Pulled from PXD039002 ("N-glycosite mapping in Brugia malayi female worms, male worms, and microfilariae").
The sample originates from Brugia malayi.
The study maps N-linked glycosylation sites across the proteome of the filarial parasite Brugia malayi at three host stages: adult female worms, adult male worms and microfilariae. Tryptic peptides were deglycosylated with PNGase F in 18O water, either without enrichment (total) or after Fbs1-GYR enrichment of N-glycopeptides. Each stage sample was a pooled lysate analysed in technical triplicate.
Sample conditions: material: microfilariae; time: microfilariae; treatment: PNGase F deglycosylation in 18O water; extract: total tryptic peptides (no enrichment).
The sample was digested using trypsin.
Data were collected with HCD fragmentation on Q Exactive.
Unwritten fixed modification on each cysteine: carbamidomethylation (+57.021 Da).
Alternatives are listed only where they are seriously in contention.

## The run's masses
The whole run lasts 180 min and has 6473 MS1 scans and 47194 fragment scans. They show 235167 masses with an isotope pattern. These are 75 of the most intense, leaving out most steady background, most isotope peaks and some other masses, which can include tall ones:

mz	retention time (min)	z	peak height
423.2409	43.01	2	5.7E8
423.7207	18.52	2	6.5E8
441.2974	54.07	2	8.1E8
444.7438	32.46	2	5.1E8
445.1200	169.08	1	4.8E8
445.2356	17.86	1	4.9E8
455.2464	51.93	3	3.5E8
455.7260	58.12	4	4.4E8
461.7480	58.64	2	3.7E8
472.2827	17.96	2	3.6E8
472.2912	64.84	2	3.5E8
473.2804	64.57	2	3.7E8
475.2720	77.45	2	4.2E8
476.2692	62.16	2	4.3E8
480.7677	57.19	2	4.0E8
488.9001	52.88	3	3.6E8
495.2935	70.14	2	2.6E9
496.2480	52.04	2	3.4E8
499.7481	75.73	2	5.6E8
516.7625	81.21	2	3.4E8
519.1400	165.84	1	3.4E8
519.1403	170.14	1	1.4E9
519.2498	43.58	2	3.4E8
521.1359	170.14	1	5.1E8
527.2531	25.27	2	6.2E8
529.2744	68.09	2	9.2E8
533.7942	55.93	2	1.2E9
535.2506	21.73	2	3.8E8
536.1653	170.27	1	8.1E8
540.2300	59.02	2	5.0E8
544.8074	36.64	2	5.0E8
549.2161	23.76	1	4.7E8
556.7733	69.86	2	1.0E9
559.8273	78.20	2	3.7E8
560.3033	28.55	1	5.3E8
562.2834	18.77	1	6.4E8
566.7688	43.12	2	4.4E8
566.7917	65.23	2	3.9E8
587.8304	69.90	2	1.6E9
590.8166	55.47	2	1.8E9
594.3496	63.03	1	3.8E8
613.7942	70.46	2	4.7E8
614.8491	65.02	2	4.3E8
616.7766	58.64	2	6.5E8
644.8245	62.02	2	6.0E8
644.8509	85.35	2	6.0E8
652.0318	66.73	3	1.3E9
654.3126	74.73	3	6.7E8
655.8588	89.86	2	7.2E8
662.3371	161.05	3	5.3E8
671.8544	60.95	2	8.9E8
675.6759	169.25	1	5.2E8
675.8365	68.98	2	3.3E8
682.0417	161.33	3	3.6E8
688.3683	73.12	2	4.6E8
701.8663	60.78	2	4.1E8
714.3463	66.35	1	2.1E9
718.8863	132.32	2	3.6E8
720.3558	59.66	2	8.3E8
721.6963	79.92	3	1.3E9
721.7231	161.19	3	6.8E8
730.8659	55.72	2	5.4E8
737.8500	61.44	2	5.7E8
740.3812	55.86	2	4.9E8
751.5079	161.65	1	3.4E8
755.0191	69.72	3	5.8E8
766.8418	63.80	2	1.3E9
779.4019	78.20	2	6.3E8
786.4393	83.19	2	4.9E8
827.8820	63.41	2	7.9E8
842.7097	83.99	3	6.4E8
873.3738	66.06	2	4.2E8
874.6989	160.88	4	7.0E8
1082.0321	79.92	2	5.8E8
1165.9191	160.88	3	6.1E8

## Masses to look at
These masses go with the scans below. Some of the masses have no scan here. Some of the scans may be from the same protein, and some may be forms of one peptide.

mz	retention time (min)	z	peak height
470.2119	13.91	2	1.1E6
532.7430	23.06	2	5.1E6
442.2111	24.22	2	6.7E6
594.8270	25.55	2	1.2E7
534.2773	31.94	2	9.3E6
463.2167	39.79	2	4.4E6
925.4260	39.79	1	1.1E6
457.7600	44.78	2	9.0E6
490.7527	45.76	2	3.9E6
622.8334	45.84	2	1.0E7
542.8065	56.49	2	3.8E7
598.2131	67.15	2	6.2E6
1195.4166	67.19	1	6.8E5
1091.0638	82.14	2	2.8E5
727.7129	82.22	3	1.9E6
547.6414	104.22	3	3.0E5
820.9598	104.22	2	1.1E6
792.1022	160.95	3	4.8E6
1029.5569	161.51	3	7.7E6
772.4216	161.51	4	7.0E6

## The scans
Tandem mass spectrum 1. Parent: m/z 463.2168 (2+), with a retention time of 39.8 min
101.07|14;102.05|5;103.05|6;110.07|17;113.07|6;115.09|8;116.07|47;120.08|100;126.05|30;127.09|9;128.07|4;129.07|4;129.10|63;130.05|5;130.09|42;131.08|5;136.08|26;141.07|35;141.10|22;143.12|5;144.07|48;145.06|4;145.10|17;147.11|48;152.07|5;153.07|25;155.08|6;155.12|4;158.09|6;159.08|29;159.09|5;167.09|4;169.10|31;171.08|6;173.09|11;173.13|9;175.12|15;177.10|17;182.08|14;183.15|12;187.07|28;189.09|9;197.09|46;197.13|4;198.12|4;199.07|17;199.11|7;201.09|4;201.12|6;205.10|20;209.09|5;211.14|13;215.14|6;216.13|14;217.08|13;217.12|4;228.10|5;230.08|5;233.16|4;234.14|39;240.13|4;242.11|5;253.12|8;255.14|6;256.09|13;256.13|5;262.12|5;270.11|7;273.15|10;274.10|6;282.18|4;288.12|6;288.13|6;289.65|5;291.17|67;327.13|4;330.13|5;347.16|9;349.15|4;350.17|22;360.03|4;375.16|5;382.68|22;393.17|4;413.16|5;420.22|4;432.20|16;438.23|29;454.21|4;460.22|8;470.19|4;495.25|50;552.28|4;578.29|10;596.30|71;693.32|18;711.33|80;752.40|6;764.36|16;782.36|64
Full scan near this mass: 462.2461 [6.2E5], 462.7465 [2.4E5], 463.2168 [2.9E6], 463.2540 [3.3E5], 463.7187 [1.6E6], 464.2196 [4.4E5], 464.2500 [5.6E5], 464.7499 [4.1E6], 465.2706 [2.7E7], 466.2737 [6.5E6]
Leading candidate: [+42.0106]-TADTGFGSK
Confidence: almost certain, 99%
From: Bm14055, isoform a (Bm14055, A0A1P6BMC5)
Peaks accounted for: a1 116.07; F immonium 120.08; y1-H2O 129.10; y1-NH3 130.09; int TG-CO 131.08; int TG-H2O 141.07; b1 144.07; int GS 145.06; y1 147.11; int TG 159.08; int GF-CO 177.10; int AD 187.07; int DT-CO 189.09; b2-H2O 197.09; int DT-H2O 199.07; int GF 205.10; y2-H2O 216.13; int DT 217.08; y2-NH3 217.12; y2 234.14; int DTG-H2O 256.09; int GFG 262.12; int ADT-H2O 270.11; y3-H2O 273.15; int DTG 274.10; int ADT 288.12; y6-H2O²⁺ 289.65; y3 291.17; b3 330.13; y7-H2O²⁺ 347.16; int GFGS 349.15; y8-H2O²⁺ 382.68; b4-H2O 413.16; y4-H2O 420.22; y4 438.23; prec-H2O²⁺ 454.21; b5-H2O 470.19; y5 495.25; y6-H2O 578.29; y6 596.30; y7-H2O 693.32; y7 711.33; y8-H2O 764.36; y8 782.36

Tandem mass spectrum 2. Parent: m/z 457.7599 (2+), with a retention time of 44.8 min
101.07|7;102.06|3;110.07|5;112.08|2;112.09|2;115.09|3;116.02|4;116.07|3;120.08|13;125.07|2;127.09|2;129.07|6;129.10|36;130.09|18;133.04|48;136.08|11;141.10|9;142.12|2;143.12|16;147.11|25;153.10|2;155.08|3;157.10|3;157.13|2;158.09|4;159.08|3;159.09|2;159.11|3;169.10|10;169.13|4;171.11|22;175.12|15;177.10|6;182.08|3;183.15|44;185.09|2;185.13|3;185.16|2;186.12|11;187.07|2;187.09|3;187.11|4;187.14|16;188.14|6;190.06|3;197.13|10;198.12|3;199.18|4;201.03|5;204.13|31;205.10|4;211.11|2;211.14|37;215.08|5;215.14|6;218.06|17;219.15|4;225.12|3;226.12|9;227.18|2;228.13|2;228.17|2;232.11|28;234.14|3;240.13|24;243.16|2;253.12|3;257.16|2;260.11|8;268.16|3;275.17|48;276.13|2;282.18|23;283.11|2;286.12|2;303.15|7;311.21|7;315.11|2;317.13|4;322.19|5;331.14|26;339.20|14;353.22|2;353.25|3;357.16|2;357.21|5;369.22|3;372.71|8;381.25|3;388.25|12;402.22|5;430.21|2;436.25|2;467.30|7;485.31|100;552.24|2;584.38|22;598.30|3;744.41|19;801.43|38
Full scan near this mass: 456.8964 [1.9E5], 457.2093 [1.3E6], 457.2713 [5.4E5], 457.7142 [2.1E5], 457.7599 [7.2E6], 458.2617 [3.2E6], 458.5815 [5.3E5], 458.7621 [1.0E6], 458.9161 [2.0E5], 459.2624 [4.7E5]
Leading candidate: LGCVPLAGK
Confidence: almost certain, 99%
From: Cytochrome b-c1 complex subunit Rieske, mitochondrial (bma-isp-1.2, A0A0J9Y0K8)
Peaks accounted for: int AG-CO 101.07; int AG 129.07; y1-H2O 129.10; y1-NH3 130.09; C(cam) immonium 133.04; a2 143.12; y1 147.11; b2-H2O 153.10; int LA-CO 157.13; int VP-CO 169.13; b2 171.11; int PL-CO 183.15; int LA 185.13; y2-H2O 186.12; y2-NH3 187.11; int GC-CO 190.06; int VP 197.13; y2 204.13; int PL 211.14; int GC 218.06; int CV-CO 232.11; y5²⁺ 243.16; y3-H2O 257.16; int CV 260.11; y3 275.17; int PLA 282.18; a3 303.15; int GCV 317.13; b3 331.14; int PLAG 339.20; int CVP 357.16; y7²⁺ 372.71; int VPLA 381.25; y4 388.25; a4 402.22; b4 430.21; y5 485.31; y6 584.38; y7 744.41; y8 801.43

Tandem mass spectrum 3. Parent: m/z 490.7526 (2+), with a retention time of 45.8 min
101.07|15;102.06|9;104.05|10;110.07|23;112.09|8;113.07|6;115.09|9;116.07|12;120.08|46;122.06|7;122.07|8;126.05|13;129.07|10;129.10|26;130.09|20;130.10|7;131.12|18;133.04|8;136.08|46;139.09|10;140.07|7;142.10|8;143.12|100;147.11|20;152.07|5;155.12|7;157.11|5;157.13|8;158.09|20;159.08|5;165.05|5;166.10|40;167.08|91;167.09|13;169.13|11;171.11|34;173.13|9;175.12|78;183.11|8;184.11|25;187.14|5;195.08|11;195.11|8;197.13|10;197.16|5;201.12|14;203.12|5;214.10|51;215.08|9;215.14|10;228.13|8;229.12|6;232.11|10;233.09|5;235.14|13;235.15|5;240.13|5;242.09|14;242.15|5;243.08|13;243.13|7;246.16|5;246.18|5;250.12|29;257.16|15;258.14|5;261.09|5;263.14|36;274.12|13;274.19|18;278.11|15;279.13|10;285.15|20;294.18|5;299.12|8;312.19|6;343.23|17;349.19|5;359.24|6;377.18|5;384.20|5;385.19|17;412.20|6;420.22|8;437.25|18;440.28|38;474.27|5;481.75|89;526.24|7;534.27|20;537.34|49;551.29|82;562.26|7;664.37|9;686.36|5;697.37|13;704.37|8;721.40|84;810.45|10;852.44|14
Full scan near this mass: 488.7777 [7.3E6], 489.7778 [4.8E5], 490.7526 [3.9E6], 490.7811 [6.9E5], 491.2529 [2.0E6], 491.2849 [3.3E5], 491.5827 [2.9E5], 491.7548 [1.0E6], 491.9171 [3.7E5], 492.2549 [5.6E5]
Leading candidate: QMGINYVR
Confidence: almost certain, 99%
From: ATP synthase epsilon chain, mitochondrial, putative (bma-hpo-18, A0A0J9XXR1)
Peaks accounted for: a1 101.07; M immonium 104.05; R-NH3 immonium 112.09; Y immonium 136.08; y1-H2O 157.11; y1-NH3 158.09; y1 175.12; a2 232.11; b2-H2O 242.09; b2-NH3 243.08; y2-NH3 257.16; y2 274.19; int GIN 285.15; b3-H2O 299.12; int NYV 377.18; b4-H2O 412.20; y3-NH3 420.22; y3 437.25; prec-H2O²⁺ 481.75; b5-H2O 526.24; y4-NH3 534.27; y4 551.29; y5 664.37; y6-NH3 704.37; y6 721.40; y7 852.44

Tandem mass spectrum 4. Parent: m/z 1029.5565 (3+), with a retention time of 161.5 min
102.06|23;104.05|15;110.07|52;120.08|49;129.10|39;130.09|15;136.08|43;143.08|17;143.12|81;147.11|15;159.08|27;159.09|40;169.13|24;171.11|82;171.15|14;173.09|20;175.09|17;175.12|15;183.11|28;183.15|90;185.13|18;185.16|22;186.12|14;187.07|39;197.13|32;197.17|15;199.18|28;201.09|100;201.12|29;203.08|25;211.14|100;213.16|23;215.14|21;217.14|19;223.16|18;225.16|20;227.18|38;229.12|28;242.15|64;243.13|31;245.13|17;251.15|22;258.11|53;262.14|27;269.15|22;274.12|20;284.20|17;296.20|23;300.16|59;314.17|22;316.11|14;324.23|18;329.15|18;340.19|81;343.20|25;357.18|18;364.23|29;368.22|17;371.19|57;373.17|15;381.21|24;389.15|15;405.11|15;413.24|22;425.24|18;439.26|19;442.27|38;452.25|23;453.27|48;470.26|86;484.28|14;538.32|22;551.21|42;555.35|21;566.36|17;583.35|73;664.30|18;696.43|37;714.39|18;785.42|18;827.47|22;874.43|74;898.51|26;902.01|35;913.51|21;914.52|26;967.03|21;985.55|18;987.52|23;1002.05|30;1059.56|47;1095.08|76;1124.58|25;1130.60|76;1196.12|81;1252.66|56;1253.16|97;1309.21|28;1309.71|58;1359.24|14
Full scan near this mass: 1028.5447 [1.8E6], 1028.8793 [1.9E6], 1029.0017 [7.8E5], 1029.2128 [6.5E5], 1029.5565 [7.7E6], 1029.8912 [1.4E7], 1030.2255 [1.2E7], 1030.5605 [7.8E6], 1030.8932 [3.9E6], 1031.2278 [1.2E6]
Leading candidate: GLAEVIIMAADAEPLEIILHLPLLCEDK
Confidence: almost certain, 99%
From: Bm14055, isoform a (Bm14055, A0A1P6BMC5)
Peaks accounted for: E immonium 102.06; M immonium 104.05; H immonium 110.07; y1-H2O 129.10; y1-NH3 130.09; a2 143.12; y1 147.11; b2 171.11; b3 242.15; int AAD 258.11; y2 262.14; int MAA 274.12; int AEV 300.16; int LAE 314.17; int DAE 316.11; int LPL 324.23; int AADA 329.15; int EPL 340.19; a4 343.20; int ILH 364.23; b4 371.19; y3-H2O 373.17; int MAAD 389.15; int CED 405.11; int LAEV 413.24; a5 442.27; b5-H2O 452.25; int PLEI 453.27; b5 470.26; y4 551.21; a6 555.35; int PLEII 566.36; b6 583.35; y5 664.30; b7 696.43; b8 827.47; y7 874.43; b9 898.51; y15²⁺ 902.01; y8 987.52; y17²⁺ 1002.05; y18²⁺ 1059.56; y19²⁺ 1095.08; y9 1124.58; y20²⁺ 1130.60; y21²⁺ 1196.12; y22²⁺ 1252.66; y22²⁺ iso1 1253.16; y23²⁺ 1309.21; y23²⁺ iso1 1309.71

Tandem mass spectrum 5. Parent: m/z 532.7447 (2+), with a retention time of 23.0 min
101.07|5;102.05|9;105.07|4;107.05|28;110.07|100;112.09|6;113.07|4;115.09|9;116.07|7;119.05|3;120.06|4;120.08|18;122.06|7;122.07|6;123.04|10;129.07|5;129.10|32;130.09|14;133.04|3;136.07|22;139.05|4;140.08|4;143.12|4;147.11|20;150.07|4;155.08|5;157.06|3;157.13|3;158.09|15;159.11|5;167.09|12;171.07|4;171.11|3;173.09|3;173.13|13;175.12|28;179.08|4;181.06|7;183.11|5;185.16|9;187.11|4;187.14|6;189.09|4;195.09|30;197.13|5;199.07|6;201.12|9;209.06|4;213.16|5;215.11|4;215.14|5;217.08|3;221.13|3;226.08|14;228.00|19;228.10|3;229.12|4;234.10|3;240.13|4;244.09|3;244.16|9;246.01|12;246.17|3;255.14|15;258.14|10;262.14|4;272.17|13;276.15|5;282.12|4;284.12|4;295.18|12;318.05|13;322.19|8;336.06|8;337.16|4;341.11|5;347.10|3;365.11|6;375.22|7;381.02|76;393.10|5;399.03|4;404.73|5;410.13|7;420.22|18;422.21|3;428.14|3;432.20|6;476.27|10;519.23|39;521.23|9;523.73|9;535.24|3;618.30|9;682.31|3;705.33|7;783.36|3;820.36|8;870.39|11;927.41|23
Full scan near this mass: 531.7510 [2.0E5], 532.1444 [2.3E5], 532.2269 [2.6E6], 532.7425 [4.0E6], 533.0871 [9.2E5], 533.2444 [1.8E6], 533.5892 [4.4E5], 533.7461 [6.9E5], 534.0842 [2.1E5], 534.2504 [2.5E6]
Leading candidate: HGSTFDTSGR
Confidence: highly likely, 90%
From: Cytochrome b-c1 complex subunit Rieske, mitochondrial (bma-isp-1.2, A0A0J9Y0K8)
Peaks accounted for: H immonium 110.07; R-NH3 immonium 112.09; F immonium 120.08; y1-NH3 158.09; a2 167.09; y1 175.12; b2 195.09; y2-NH3 215.11; b3 282.12; y4 420.22; prec-H2O²⁺ 523.73; y5 535.24; y6 682.31; y7 783.36; y8 870.39; y9 927.41

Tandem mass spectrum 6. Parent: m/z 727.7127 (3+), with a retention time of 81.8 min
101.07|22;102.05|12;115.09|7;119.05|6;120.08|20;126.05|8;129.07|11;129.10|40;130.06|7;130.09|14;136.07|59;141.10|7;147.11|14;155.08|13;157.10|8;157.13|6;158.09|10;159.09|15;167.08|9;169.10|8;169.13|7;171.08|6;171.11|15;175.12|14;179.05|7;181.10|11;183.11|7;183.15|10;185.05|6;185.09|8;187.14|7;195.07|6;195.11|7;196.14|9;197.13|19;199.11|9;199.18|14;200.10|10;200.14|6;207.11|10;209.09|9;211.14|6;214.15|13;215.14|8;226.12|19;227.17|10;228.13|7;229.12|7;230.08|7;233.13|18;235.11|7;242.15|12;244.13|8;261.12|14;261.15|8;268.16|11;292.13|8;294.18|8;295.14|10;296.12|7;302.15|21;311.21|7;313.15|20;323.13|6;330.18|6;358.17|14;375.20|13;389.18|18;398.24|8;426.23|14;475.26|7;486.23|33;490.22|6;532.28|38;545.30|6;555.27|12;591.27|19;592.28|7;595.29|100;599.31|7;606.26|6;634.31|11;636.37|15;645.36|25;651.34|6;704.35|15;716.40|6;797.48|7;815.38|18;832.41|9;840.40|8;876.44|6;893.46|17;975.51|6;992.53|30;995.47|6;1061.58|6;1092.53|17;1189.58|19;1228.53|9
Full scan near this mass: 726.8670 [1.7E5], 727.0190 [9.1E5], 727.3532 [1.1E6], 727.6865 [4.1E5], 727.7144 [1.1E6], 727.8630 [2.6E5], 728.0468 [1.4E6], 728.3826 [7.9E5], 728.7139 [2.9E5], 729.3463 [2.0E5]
Leading candidate: LGPAPTNLEVPPYQITDNNK
Confidence: almost certain, 99%
From: Cytochrome b-c1 complex subunit Rieske, mitochondrial (bma-isp-1.2, A0A0J9Y0K8)
Peaks accounted for: Q immonium 101.07; E immonium 102.05; y1-H2O 129.10; y1-NH3 130.09; Y immonium 136.07; y1 147.11; b2 171.11; int GPA 226.12; y2-NH3 244.13; y2 261.15; b3 268.16; int VPP 294.18; int PTN-H2O 295.14; int PTN 313.15; y3-NH3 358.17; y3 375.20; int PYQ 389.18; int PTNL 426.23; int PPYQ 486.23; y4 490.22; int PTNLE 555.27; y5 591.27; y10²⁺ 595.29; int PPYQI 599.31; b7-NH3 634.31; b7 651.34; y6 704.35; y7-NH3 815.38; y7 832.41; b9-NH3 876.44; b9 893.46; b10-NH3 975.51; b10 992.53; y8 995.47; y9 1092.53; y10 1189.58

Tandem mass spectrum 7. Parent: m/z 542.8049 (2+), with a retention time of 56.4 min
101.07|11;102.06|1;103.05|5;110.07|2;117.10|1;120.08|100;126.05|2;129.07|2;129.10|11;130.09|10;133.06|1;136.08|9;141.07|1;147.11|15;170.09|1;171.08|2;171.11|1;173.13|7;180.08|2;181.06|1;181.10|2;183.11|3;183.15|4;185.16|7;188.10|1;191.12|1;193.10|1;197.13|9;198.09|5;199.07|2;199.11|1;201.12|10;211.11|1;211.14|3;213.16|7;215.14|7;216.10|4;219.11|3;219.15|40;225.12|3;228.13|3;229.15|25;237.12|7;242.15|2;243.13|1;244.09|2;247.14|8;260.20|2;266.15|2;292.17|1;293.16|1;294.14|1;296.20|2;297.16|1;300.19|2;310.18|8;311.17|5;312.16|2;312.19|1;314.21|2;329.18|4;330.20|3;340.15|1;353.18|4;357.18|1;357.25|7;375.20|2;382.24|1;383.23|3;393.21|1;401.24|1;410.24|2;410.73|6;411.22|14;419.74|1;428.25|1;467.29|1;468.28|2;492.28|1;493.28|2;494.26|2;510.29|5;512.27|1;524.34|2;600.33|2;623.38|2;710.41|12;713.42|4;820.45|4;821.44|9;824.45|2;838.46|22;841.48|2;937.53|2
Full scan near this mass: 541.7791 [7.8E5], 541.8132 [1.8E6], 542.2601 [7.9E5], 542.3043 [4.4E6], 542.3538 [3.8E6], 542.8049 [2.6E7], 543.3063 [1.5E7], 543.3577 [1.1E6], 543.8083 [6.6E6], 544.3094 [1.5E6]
Leading candidate: FVQSLVTYK
Confidence: almost certain, 99%
From: Cytochrome b-c1 complex subunit Rieske, mitochondrial (bma-isp-1.2, A0A0J9Y0K8)
Peaks accounted for: Q immonium 101.07; F immonium 120.08; y1-H2O 129.10; y1-NH3 130.09; Y immonium 136.08; y1 147.11; int SL-CO 173.13; int SL-H2O 183.11; int LV-CO 185.16; int QS-CO 188.10; int QS-H2O 198.09; int SL 201.12; int LV 213.16; int QS 216.10; a2 219.15; int VQ 228.13; b2 247.14; y2-H2O 292.17; int LVT-H2O 296.20; int SLV 300.19; y2 310.18; int QSL-H2O 311.17; y5²⁺ 312.19; int LVT 314.21; int QSL 329.18; b3 375.20; y3-H2O 393.21; int SLVT 401.24; y7-H2O²⁺ 410.73; y3 411.22; y7²⁺ 419.74; int VQSL 428.25; y4-H2O 492.28; y4 510.29; y5 623.38; y6 710.41; y7-H2O 820.45; y7-NH3 821.44; y7 838.46; y8 937.53

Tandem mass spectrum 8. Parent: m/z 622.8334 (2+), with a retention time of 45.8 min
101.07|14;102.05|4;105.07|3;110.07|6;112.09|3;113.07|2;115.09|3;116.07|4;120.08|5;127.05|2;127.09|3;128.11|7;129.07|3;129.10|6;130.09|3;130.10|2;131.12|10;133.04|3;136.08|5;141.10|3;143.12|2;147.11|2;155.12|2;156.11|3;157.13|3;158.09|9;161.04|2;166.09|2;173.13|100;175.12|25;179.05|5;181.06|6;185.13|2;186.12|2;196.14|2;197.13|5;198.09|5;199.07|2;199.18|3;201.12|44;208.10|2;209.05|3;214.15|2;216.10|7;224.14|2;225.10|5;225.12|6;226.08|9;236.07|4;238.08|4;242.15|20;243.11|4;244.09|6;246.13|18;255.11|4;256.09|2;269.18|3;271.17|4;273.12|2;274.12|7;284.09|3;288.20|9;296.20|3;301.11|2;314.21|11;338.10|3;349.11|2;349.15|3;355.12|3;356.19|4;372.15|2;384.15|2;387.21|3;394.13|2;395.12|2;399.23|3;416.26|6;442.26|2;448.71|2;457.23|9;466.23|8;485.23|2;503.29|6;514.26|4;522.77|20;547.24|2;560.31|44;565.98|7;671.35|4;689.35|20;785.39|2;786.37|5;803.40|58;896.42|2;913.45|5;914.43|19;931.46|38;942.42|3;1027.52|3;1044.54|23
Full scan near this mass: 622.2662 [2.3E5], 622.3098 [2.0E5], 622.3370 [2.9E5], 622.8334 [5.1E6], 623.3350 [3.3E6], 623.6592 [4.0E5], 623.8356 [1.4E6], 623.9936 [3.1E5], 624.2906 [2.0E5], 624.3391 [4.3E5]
Leading candidate: SIIQNEGSQLR
Confidence: almost certain, 99%
From: Bm14055, isoform a (Bm14055, A0A1P6BMC5)
Peaks accounted for: Q immonium 101.07; E immonium 102.05; R-NH3 immonium 112.09; y1-NH3 158.09; a2 173.13; y1 175.12; int SQ-H2O 198.09; b2 201.12; int IQ-CO 214.15; int SQ 216.10; int NE-H2O 226.08; int IQ 242.15; int QN 243.11; int NE 244.09; int GSQ-H2O 255.11; y2-NH3 271.17; int GSQ 273.12; y2 288.20; b3-H2O 296.20; int NEG 301.11; b3 314.21; int IQN 356.19; int QNE 372.15; y3-NH3 399.23; y3 416.26; b4 442.26; y8-H2O²⁺ 457.23; y8²⁺ 466.23; int IQNE 485.23; y4 503.29; y9-NH3²⁺ 514.26; y9²⁺ 522.77; y5 560.31; y6-H2O 671.35; y6 689.35; y7-H2O 785.39; y7-NH3 786.37; y7 803.40; y8-H2O 913.45; y8-NH3 914.43; y8 931.46; y9-NH3 1027.52; y9 1044.54

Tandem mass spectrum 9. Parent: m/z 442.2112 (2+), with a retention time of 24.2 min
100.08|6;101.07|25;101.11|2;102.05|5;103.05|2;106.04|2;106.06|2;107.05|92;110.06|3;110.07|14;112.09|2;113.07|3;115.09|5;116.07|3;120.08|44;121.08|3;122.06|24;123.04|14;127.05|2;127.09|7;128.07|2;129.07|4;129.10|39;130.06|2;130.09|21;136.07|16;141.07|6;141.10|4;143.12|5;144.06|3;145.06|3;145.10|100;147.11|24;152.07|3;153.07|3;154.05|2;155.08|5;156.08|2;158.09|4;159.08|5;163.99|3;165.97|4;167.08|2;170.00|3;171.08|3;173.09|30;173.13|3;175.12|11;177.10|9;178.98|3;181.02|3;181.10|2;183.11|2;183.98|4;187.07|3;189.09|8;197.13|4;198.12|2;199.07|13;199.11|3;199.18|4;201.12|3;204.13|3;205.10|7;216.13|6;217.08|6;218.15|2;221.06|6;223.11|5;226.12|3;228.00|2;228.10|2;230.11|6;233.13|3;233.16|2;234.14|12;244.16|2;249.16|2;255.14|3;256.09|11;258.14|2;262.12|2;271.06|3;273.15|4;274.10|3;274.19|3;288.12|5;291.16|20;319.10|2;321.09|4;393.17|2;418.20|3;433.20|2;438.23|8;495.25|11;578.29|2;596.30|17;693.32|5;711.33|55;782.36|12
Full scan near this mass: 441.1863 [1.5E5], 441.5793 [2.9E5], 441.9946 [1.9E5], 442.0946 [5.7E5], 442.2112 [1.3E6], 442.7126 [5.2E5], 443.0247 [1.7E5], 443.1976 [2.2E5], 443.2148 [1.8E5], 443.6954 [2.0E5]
Compared with scan 1, the neutral mass is about 42.01 Da lighter. The peaks in common include that scan's y1, y2, y3, y4, y5, y6, y7 and y8. Shifted by that mass: that scan's b3 to 288.12.
Leading candidate: TADTGFGSK
Confidence: almost certain, 99%
From: Bm14055, isoform a (Bm14055, A0A1P6BMC5)
Peaks accounted for: K immonium 101.11; F immonium 120.08; int GS-H2O 127.05; y1-H2O 129.10; y1-NH3 130.09; int TG-H2O 141.07; int GS 145.06; a2 145.10; y1 147.11; b2-H2O 155.08; int TG 159.08; b2 173.09; int GF-CO 177.10; int AD 187.07; int DT-CO 189.09; int DT-H2O 199.07; int GF 205.10; y2-H2O 216.13; int DT 217.08; y2 234.14; int DTG-H2O 256.09; int GFG 262.12; y3-H2O 273.15; int DTG 274.10; b3 288.12; y3 291.16; prec-H2O²⁺ 433.20; y4 438.23; y5 495.25; y6-H2O 578.29; y6 596.30; y7-H2O 693.32; y7 711.33; y8 782.36

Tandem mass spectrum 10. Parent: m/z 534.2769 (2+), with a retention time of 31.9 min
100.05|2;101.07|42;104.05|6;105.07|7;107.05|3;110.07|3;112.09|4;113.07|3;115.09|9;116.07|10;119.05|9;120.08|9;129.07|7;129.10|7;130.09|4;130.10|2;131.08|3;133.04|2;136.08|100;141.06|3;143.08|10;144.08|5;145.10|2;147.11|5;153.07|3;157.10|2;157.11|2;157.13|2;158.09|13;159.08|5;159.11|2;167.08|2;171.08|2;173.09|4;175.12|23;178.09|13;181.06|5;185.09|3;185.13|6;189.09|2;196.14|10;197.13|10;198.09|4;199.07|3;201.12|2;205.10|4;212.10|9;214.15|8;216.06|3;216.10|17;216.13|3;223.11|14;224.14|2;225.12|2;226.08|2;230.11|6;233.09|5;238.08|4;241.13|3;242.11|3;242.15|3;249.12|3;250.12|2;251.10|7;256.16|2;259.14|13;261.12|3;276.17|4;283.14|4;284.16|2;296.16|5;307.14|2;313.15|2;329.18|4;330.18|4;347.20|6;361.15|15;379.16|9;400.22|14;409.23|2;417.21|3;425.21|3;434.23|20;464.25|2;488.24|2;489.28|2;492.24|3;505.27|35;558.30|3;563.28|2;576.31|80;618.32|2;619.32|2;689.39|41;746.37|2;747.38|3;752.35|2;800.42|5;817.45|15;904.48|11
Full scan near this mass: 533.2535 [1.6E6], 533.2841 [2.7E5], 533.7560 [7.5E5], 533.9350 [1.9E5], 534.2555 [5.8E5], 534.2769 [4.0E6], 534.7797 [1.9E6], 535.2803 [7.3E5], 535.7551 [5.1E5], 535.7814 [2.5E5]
Leading candidate: YSQIAASATR
Confidence: almost certain, 99%
From: ATP synthase epsilon chain, mitochondrial, putative (bma-hpo-18, A0A0J9XXR1)
Peaks accounted for: Q immonium 101.07; R-NH3 immonium 112.09; int AA-CO 115.09; int AS-CO 131.08; Y immonium 136.08; int AS-H2O 141.06; int AA 143.08; int AT-CO 145.10; y1-H2O 157.11; int IA-CO 157.13; y1-NH3 158.09; int AS 159.08; int AT 173.09; y1 175.12; int IA 185.13; int SQ-H2O 198.09; int AAS-H2O 212.10; int QI-CO 214.15; int SQ 216.10; a2 223.11; int AAS 230.11; b2-H2O 233.09; int QI 242.15; b2 251.10; int IAA 256.16; y2-NH3 259.14; y2 276.17; int SQI 329.18; y3-NH3 330.18; y3 347.20; b3-H2O 361.15; b3 379.16; y8-H2O²⁺ 400.22; y8²⁺ 409.23; y4-NH3 417.21; y4 434.23; a4 464.25; y5-NH3 488.24; b4 492.24; y5 505.27; y6-H2O 558.30; b5 563.28; y6 576.31; y7 689.39; y8-NH3 800.42; y8 817.45; y9 904.48

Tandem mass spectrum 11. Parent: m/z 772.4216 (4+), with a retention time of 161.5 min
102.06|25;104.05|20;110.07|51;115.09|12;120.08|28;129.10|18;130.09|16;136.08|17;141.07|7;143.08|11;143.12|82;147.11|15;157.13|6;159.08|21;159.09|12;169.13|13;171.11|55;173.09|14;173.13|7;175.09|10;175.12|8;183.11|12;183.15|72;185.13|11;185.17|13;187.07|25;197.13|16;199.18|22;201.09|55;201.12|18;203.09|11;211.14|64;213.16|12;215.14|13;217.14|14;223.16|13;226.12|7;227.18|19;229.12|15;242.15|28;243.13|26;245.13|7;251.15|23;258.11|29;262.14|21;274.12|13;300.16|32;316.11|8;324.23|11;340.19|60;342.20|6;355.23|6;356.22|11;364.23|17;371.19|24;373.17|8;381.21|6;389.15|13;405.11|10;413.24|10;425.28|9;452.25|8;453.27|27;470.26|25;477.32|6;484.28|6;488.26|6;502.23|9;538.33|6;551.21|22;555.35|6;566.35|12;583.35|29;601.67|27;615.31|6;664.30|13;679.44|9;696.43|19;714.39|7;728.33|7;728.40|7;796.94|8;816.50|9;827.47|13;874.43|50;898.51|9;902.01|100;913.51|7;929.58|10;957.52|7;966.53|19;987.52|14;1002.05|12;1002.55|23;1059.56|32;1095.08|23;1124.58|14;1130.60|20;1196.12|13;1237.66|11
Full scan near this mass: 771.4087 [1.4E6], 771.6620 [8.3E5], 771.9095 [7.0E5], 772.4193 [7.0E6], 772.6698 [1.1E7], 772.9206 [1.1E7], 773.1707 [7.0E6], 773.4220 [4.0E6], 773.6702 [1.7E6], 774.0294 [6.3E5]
Same neutral mass as scan 4, in a different charge state and at about the same time. The peaks in common include that scan's y8, y9, y15²⁺, y17²⁺, y18²⁺, y19²⁺, y20²⁺ and y21²⁺.
Leading candidate: GLAEVIIMAADAEPLEIILHLPLLCEDK
Confidence: almost certain, 99%
From: Bm14055, isoform a (Bm14055, A0A1P6BMC5)
Peaks accounted for: E immonium 102.06; M immonium 104.05; H immonium 110.07; int AA-CO 115.09; y1-H2O 129.10; y1-NH3 130.09; int AA 143.08; a2 143.12; y1 147.11; int LA-CO 157.13; int AD-CO 159.08; b2 171.11; int AE-CO 173.09; int MA-CO 175.09; int PL-CO 183.15; int LA 185.13; int VI-CO 185.17; int AD 187.07; int II-CO 199.18; int AE 201.09; int EV-CO 201.12; int MA 203.09; int PL 211.14; int VI 213.16; int LE-CO 215.14; int IM-CO 217.14; int LH-CO 223.16; int II 227.18; int EV 229.12; b3 242.15; int LE 243.13; int IM 245.13; int LH 251.15; int AAD 258.11; y2 262.14; int LC 274.12; int AEV 300.16; int DAE 316.11; int LPL 324.23; int EPL 340.19; int EVI 342.20; int LEI 356.22; int ILH 364.23; b4 371.19; y3-H2O 373.17; int MAAD 389.15; int CED 405.11; int LAEV 413.24; b5-H2O 452.25; int PLEI 453.27; b5 470.26; int IILH 477.32; y4 551.21; a6 555.35; int PLEII 566.35; b6 583.35; y15³⁺ 601.67; y5 664.30; int PLEIIL 679.44; b7 696.43; int PLLCED 728.33; y13²⁺ 796.94; b8 827.47; y7 874.43; b9 898.51; y15²⁺ 902.01; y16-H2O²⁺ 957.52; y16²⁺ 966.53; y8 987.52; y17²⁺ 1002.05; y17²⁺ iso1 1002.55; y18²⁺ 1059.56; y19²⁺ 1095.08; y9 1124.58; y20²⁺ 1130.60; y21²⁺ 1196.12; y10 1237.66

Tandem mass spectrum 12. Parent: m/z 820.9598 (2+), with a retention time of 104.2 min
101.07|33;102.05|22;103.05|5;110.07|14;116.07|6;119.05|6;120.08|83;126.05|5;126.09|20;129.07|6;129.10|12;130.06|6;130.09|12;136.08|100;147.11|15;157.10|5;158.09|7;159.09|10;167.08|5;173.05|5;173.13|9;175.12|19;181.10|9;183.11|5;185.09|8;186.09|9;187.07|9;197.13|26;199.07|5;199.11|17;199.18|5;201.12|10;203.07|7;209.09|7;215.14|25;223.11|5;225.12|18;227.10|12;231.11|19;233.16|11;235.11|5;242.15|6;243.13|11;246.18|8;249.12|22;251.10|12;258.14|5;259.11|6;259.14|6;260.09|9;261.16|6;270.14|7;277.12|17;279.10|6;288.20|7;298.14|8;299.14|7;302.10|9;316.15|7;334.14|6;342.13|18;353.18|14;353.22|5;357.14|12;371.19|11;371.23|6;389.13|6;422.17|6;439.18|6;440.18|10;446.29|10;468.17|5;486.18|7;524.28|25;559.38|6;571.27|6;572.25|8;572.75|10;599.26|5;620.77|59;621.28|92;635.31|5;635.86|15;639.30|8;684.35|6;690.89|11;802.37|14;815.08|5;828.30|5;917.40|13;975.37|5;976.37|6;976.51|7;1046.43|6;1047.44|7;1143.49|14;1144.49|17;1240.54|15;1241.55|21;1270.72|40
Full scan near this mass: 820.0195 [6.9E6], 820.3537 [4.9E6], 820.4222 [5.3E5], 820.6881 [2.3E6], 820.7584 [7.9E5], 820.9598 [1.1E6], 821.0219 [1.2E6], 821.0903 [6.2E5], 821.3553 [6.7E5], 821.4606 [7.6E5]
Leading candidate: ELQPSGDELLISLVK
Confidence: highly likely, 90%
From: PPM-type phosphatase domain-containing protein (Bma-fem-2, A0A4E9F1P8)
Peaks accounted for: Q immonium 101.07; a1 102.05; y1-H2O 129.10; y1-NH3 130.09; y1 147.11; a2 215.14; b2-H2O 225.12; b2 243.13; y2 246.18; b3-H2O 353.18; b3 371.19; y4 446.29; y5 559.38; y12²⁺ 635.86; y13-H2O²⁺ 690.89; y12 1270.72
Apparently also in the isolation window: EFYSDGEFIEPPEDYDFTTR/3 at m/z 819.68, with y1 175.12; b2 277.12; b3 440.18; y4 524.28; y5 639.30; y6 802.37; b7 828.30; y7 917.40; b8 975.37; y8 1046.43; y9 1143.49; y10 1240.54

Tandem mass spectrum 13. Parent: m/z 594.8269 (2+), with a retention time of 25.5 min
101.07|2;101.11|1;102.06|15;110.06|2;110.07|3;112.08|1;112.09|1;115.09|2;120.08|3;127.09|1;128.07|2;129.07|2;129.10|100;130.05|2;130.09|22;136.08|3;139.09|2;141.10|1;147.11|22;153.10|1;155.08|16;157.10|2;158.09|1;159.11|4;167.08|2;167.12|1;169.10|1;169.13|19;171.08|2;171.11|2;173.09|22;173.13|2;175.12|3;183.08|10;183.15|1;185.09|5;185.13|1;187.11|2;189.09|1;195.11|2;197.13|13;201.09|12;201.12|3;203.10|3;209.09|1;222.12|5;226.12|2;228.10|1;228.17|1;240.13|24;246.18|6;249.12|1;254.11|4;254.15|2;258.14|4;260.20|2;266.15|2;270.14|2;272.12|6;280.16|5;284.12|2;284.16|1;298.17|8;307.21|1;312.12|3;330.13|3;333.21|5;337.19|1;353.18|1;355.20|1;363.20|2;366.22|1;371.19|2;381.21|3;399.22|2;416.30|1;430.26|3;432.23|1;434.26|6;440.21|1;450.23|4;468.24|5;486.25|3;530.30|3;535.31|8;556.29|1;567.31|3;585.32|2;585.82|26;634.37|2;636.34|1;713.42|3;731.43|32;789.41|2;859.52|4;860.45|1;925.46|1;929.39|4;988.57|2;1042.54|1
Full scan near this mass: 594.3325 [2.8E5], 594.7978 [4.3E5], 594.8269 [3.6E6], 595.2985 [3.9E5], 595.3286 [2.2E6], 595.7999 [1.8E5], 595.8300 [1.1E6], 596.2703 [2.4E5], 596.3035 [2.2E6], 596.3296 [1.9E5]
Leading candidate: EAEKPVTTSVK
Confidence: almost certain, 99%
From: ATP synthase epsilon chain, mitochondrial, putative (bma-hpo-18, A0A0J9XXR1)
Peaks accounted for: K immonium 101.11; a1 102.06; y1-H2O 129.10; y1-NH3 130.09; y1 147.11; a2 173.09; b2-H2O 183.08; b2 201.09; y2-H2O 228.17; y2 246.18; int PVT-H2O 280.16; int PVT 298.17; b3-H2O 312.12; b3 330.13; y3 333.21; int EKP-H2O 337.19; int EKP 355.20; y7²⁺ 366.22; int PVTT 399.22; y8²⁺ 430.26; y4 434.26; b4-H2O 440.21; int PVTTS 486.25; y10²⁺ 530.30; y5 535.31; prec-H2O²⁺ 585.82; y6 634.37; b6-H2O 636.34; y7-H2O 713.42; y7 731.43; y8 859.52; b9-H2O 925.46; y9 988.57; b10 1042.54

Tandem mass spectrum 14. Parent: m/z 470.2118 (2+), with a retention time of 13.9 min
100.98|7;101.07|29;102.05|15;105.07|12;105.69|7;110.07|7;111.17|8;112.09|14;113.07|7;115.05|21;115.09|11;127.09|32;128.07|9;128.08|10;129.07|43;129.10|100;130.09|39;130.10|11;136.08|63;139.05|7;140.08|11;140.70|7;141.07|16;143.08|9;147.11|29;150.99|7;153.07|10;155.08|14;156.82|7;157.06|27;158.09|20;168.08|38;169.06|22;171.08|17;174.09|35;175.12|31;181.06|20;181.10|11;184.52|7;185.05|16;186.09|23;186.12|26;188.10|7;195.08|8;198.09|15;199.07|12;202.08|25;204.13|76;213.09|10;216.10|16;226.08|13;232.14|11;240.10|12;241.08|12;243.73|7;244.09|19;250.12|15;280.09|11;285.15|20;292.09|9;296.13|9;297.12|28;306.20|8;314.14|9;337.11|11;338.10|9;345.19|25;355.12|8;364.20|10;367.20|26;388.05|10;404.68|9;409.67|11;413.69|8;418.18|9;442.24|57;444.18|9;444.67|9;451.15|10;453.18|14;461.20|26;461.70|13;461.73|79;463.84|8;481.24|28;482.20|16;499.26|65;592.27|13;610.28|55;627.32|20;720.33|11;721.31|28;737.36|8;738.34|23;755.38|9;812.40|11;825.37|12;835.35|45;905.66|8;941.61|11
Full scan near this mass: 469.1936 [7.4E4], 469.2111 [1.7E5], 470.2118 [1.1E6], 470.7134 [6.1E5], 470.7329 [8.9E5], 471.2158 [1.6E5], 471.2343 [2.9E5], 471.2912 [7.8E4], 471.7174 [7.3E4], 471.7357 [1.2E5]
Leading candidate: NSQENYGK
Confidence: almost certain, 99%
From: PPM-type phosphatase domain-containing protein (Bma-fem-2, A0A4E9F1P8)
Peaks accounted for: Q immonium 101.07; E immonium 102.05; y1-H2O 129.10; y1-NH3 130.09; Y immonium 136.08; y1 147.11; a2 174.09; b2-NH3 185.05; y2-H2O 186.12; b2 202.08; y2 204.13; y3 367.20; y7-NH3²⁺ 404.68; prec-H2O²⁺ 461.20; prec-NH3²⁺ 461.70; y4 481.24; y5-H2O 592.27; y5 610.28; y6-H2O 720.33; y6-NH3 721.31; y6 738.34; y7 825.37

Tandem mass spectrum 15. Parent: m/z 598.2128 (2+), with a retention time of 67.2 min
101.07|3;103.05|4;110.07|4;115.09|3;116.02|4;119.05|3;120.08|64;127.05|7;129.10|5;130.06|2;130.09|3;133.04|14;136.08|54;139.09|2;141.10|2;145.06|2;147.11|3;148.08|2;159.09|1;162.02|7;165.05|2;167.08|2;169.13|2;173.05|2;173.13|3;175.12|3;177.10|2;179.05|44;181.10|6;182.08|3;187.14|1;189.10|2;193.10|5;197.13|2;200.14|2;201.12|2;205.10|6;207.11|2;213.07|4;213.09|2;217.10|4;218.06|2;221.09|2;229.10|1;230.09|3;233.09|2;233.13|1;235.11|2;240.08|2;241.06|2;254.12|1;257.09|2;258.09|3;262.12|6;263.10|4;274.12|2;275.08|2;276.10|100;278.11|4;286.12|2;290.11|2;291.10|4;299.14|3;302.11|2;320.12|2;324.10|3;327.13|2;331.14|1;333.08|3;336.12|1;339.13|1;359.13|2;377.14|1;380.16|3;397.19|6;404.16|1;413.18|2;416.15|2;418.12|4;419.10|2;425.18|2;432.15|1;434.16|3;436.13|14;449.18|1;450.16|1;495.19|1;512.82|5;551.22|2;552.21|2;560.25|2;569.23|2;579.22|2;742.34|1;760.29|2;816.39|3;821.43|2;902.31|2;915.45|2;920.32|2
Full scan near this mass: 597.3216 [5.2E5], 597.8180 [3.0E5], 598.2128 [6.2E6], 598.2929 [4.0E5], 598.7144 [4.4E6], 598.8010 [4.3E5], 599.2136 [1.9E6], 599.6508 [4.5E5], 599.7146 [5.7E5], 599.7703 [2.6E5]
Leading candidate: GDFGGYYCPC
Confidence: almost certain, 99%
From: Cytochrome b-c1 complex subunit Rieske, mitochondrial (bma-isp-1.2, A0A0J9Y0K8)
Peaks accounted for: F immonium 120.08; C(cam) immonium 133.04; Y immonium 136.08; a2 145.06; b2 173.05; int FG-CO 177.10; y1 179.05; int GY-CO 193.10; int FG 205.10; int GY 221.09; int DF-CO 235.11; y2-H2O 258.09; int FGG 262.12; int DF 263.10; y2 276.10; int GGY 278.11; int YY-CO 299.14; b3-H2O 302.11; b3 320.12; int YC 324.10; int YY 327.13; b4-H2O 359.13; b4 377.14; b5-H2O 416.15; y3-H2O 418.12; int FGGY 425.18; b5 434.16; y3 436.13; b6-H2O 579.22; b7 760.29; b8-H2O 902.31; b8 920.32

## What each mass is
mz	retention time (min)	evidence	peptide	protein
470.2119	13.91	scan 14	NSQENYGK	Bma-fem-2
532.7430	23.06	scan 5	HGSTFDTSGR	bma-isp-1.2
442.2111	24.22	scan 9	TADTGFGSK	Bm14055, isoform a (A0A1P6BMC5)
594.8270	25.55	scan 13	EAEKPVTTSVK	bma-hpo-18
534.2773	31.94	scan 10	YSQIAASATR	bma-hpo-18
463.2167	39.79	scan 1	[+42.0106]-TADTGFGSK	Bm14055, isoform a (A0A1P6BMC5)
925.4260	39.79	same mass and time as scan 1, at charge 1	[+42.0106]-TADTGFGSK	Bm14055, isoform a (A0A1P6BMC5)
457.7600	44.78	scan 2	LGCVPLAGK	bma-isp-1.2
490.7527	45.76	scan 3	QMGINYVR	bma-hpo-18
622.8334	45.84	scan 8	SIIQNEGSQLR	Bm14055, isoform a (A0A1P6BMC5)
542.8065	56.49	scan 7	FVQSLVTYK	bma-isp-1.2
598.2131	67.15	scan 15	GDFGGYYCPC	bma-isp-1.2
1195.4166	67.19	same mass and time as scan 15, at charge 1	GDFGGYYCPC	bma-isp-1.2
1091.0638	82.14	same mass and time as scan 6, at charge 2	LGPAPTNLEVPPYQITDNNK	bma-isp-1.2
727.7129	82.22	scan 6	LGPAPTNLEVPPYQITDNNK	bma-isp-1.2
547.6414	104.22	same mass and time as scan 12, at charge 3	ELQPSGDELLISLVK	Bma-fem-2
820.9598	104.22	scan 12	ELQPSGDELLISLVK	Bma-fem-2
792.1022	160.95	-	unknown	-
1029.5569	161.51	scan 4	GLAEVIIMAADAEPLEIILHLPLLCEDK	Bm14055, isoform a (A0A1P6BMC5)
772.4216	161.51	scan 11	GLAEVIIMAADAEPLEIILHLPLLCEDK	Bm14055, isoform a (A0A1P6BMC5)

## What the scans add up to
- Scans 1, 4, 8, 9 and 11: 3 peptides of Bm14055, isoform a (Bm14055, A0A1P6BMC5). These scans cover residues 2-10, 50-77 and 104-114 of its 129 residues.
- Scans 2, 5, 6, 7 and 15: 5 peptides of Cytochrome b-c1 complex subunit Rieske, mitochondrial (bma-isp-1.2, A0A0J9Y0K8). These scans cover residues 129-137, 217-245 and 248-267 of its 272 residues.
- Scans 3, 10 and 13: 3 peptides of ATP synthase epsilon chain, mitochondrial, putative (bma-hpo-18, A0A0J9XXR1). These scans cover residues 14-31 and 41-51 of its 64 residues.
- Scans 12 and 14: 2 peptides of PPM-type phosphatase domain-containing protein (Bma-fem-2, A0A4E9F1P8). These scans cover residues 11-25 and 375-382 of its 421 residues.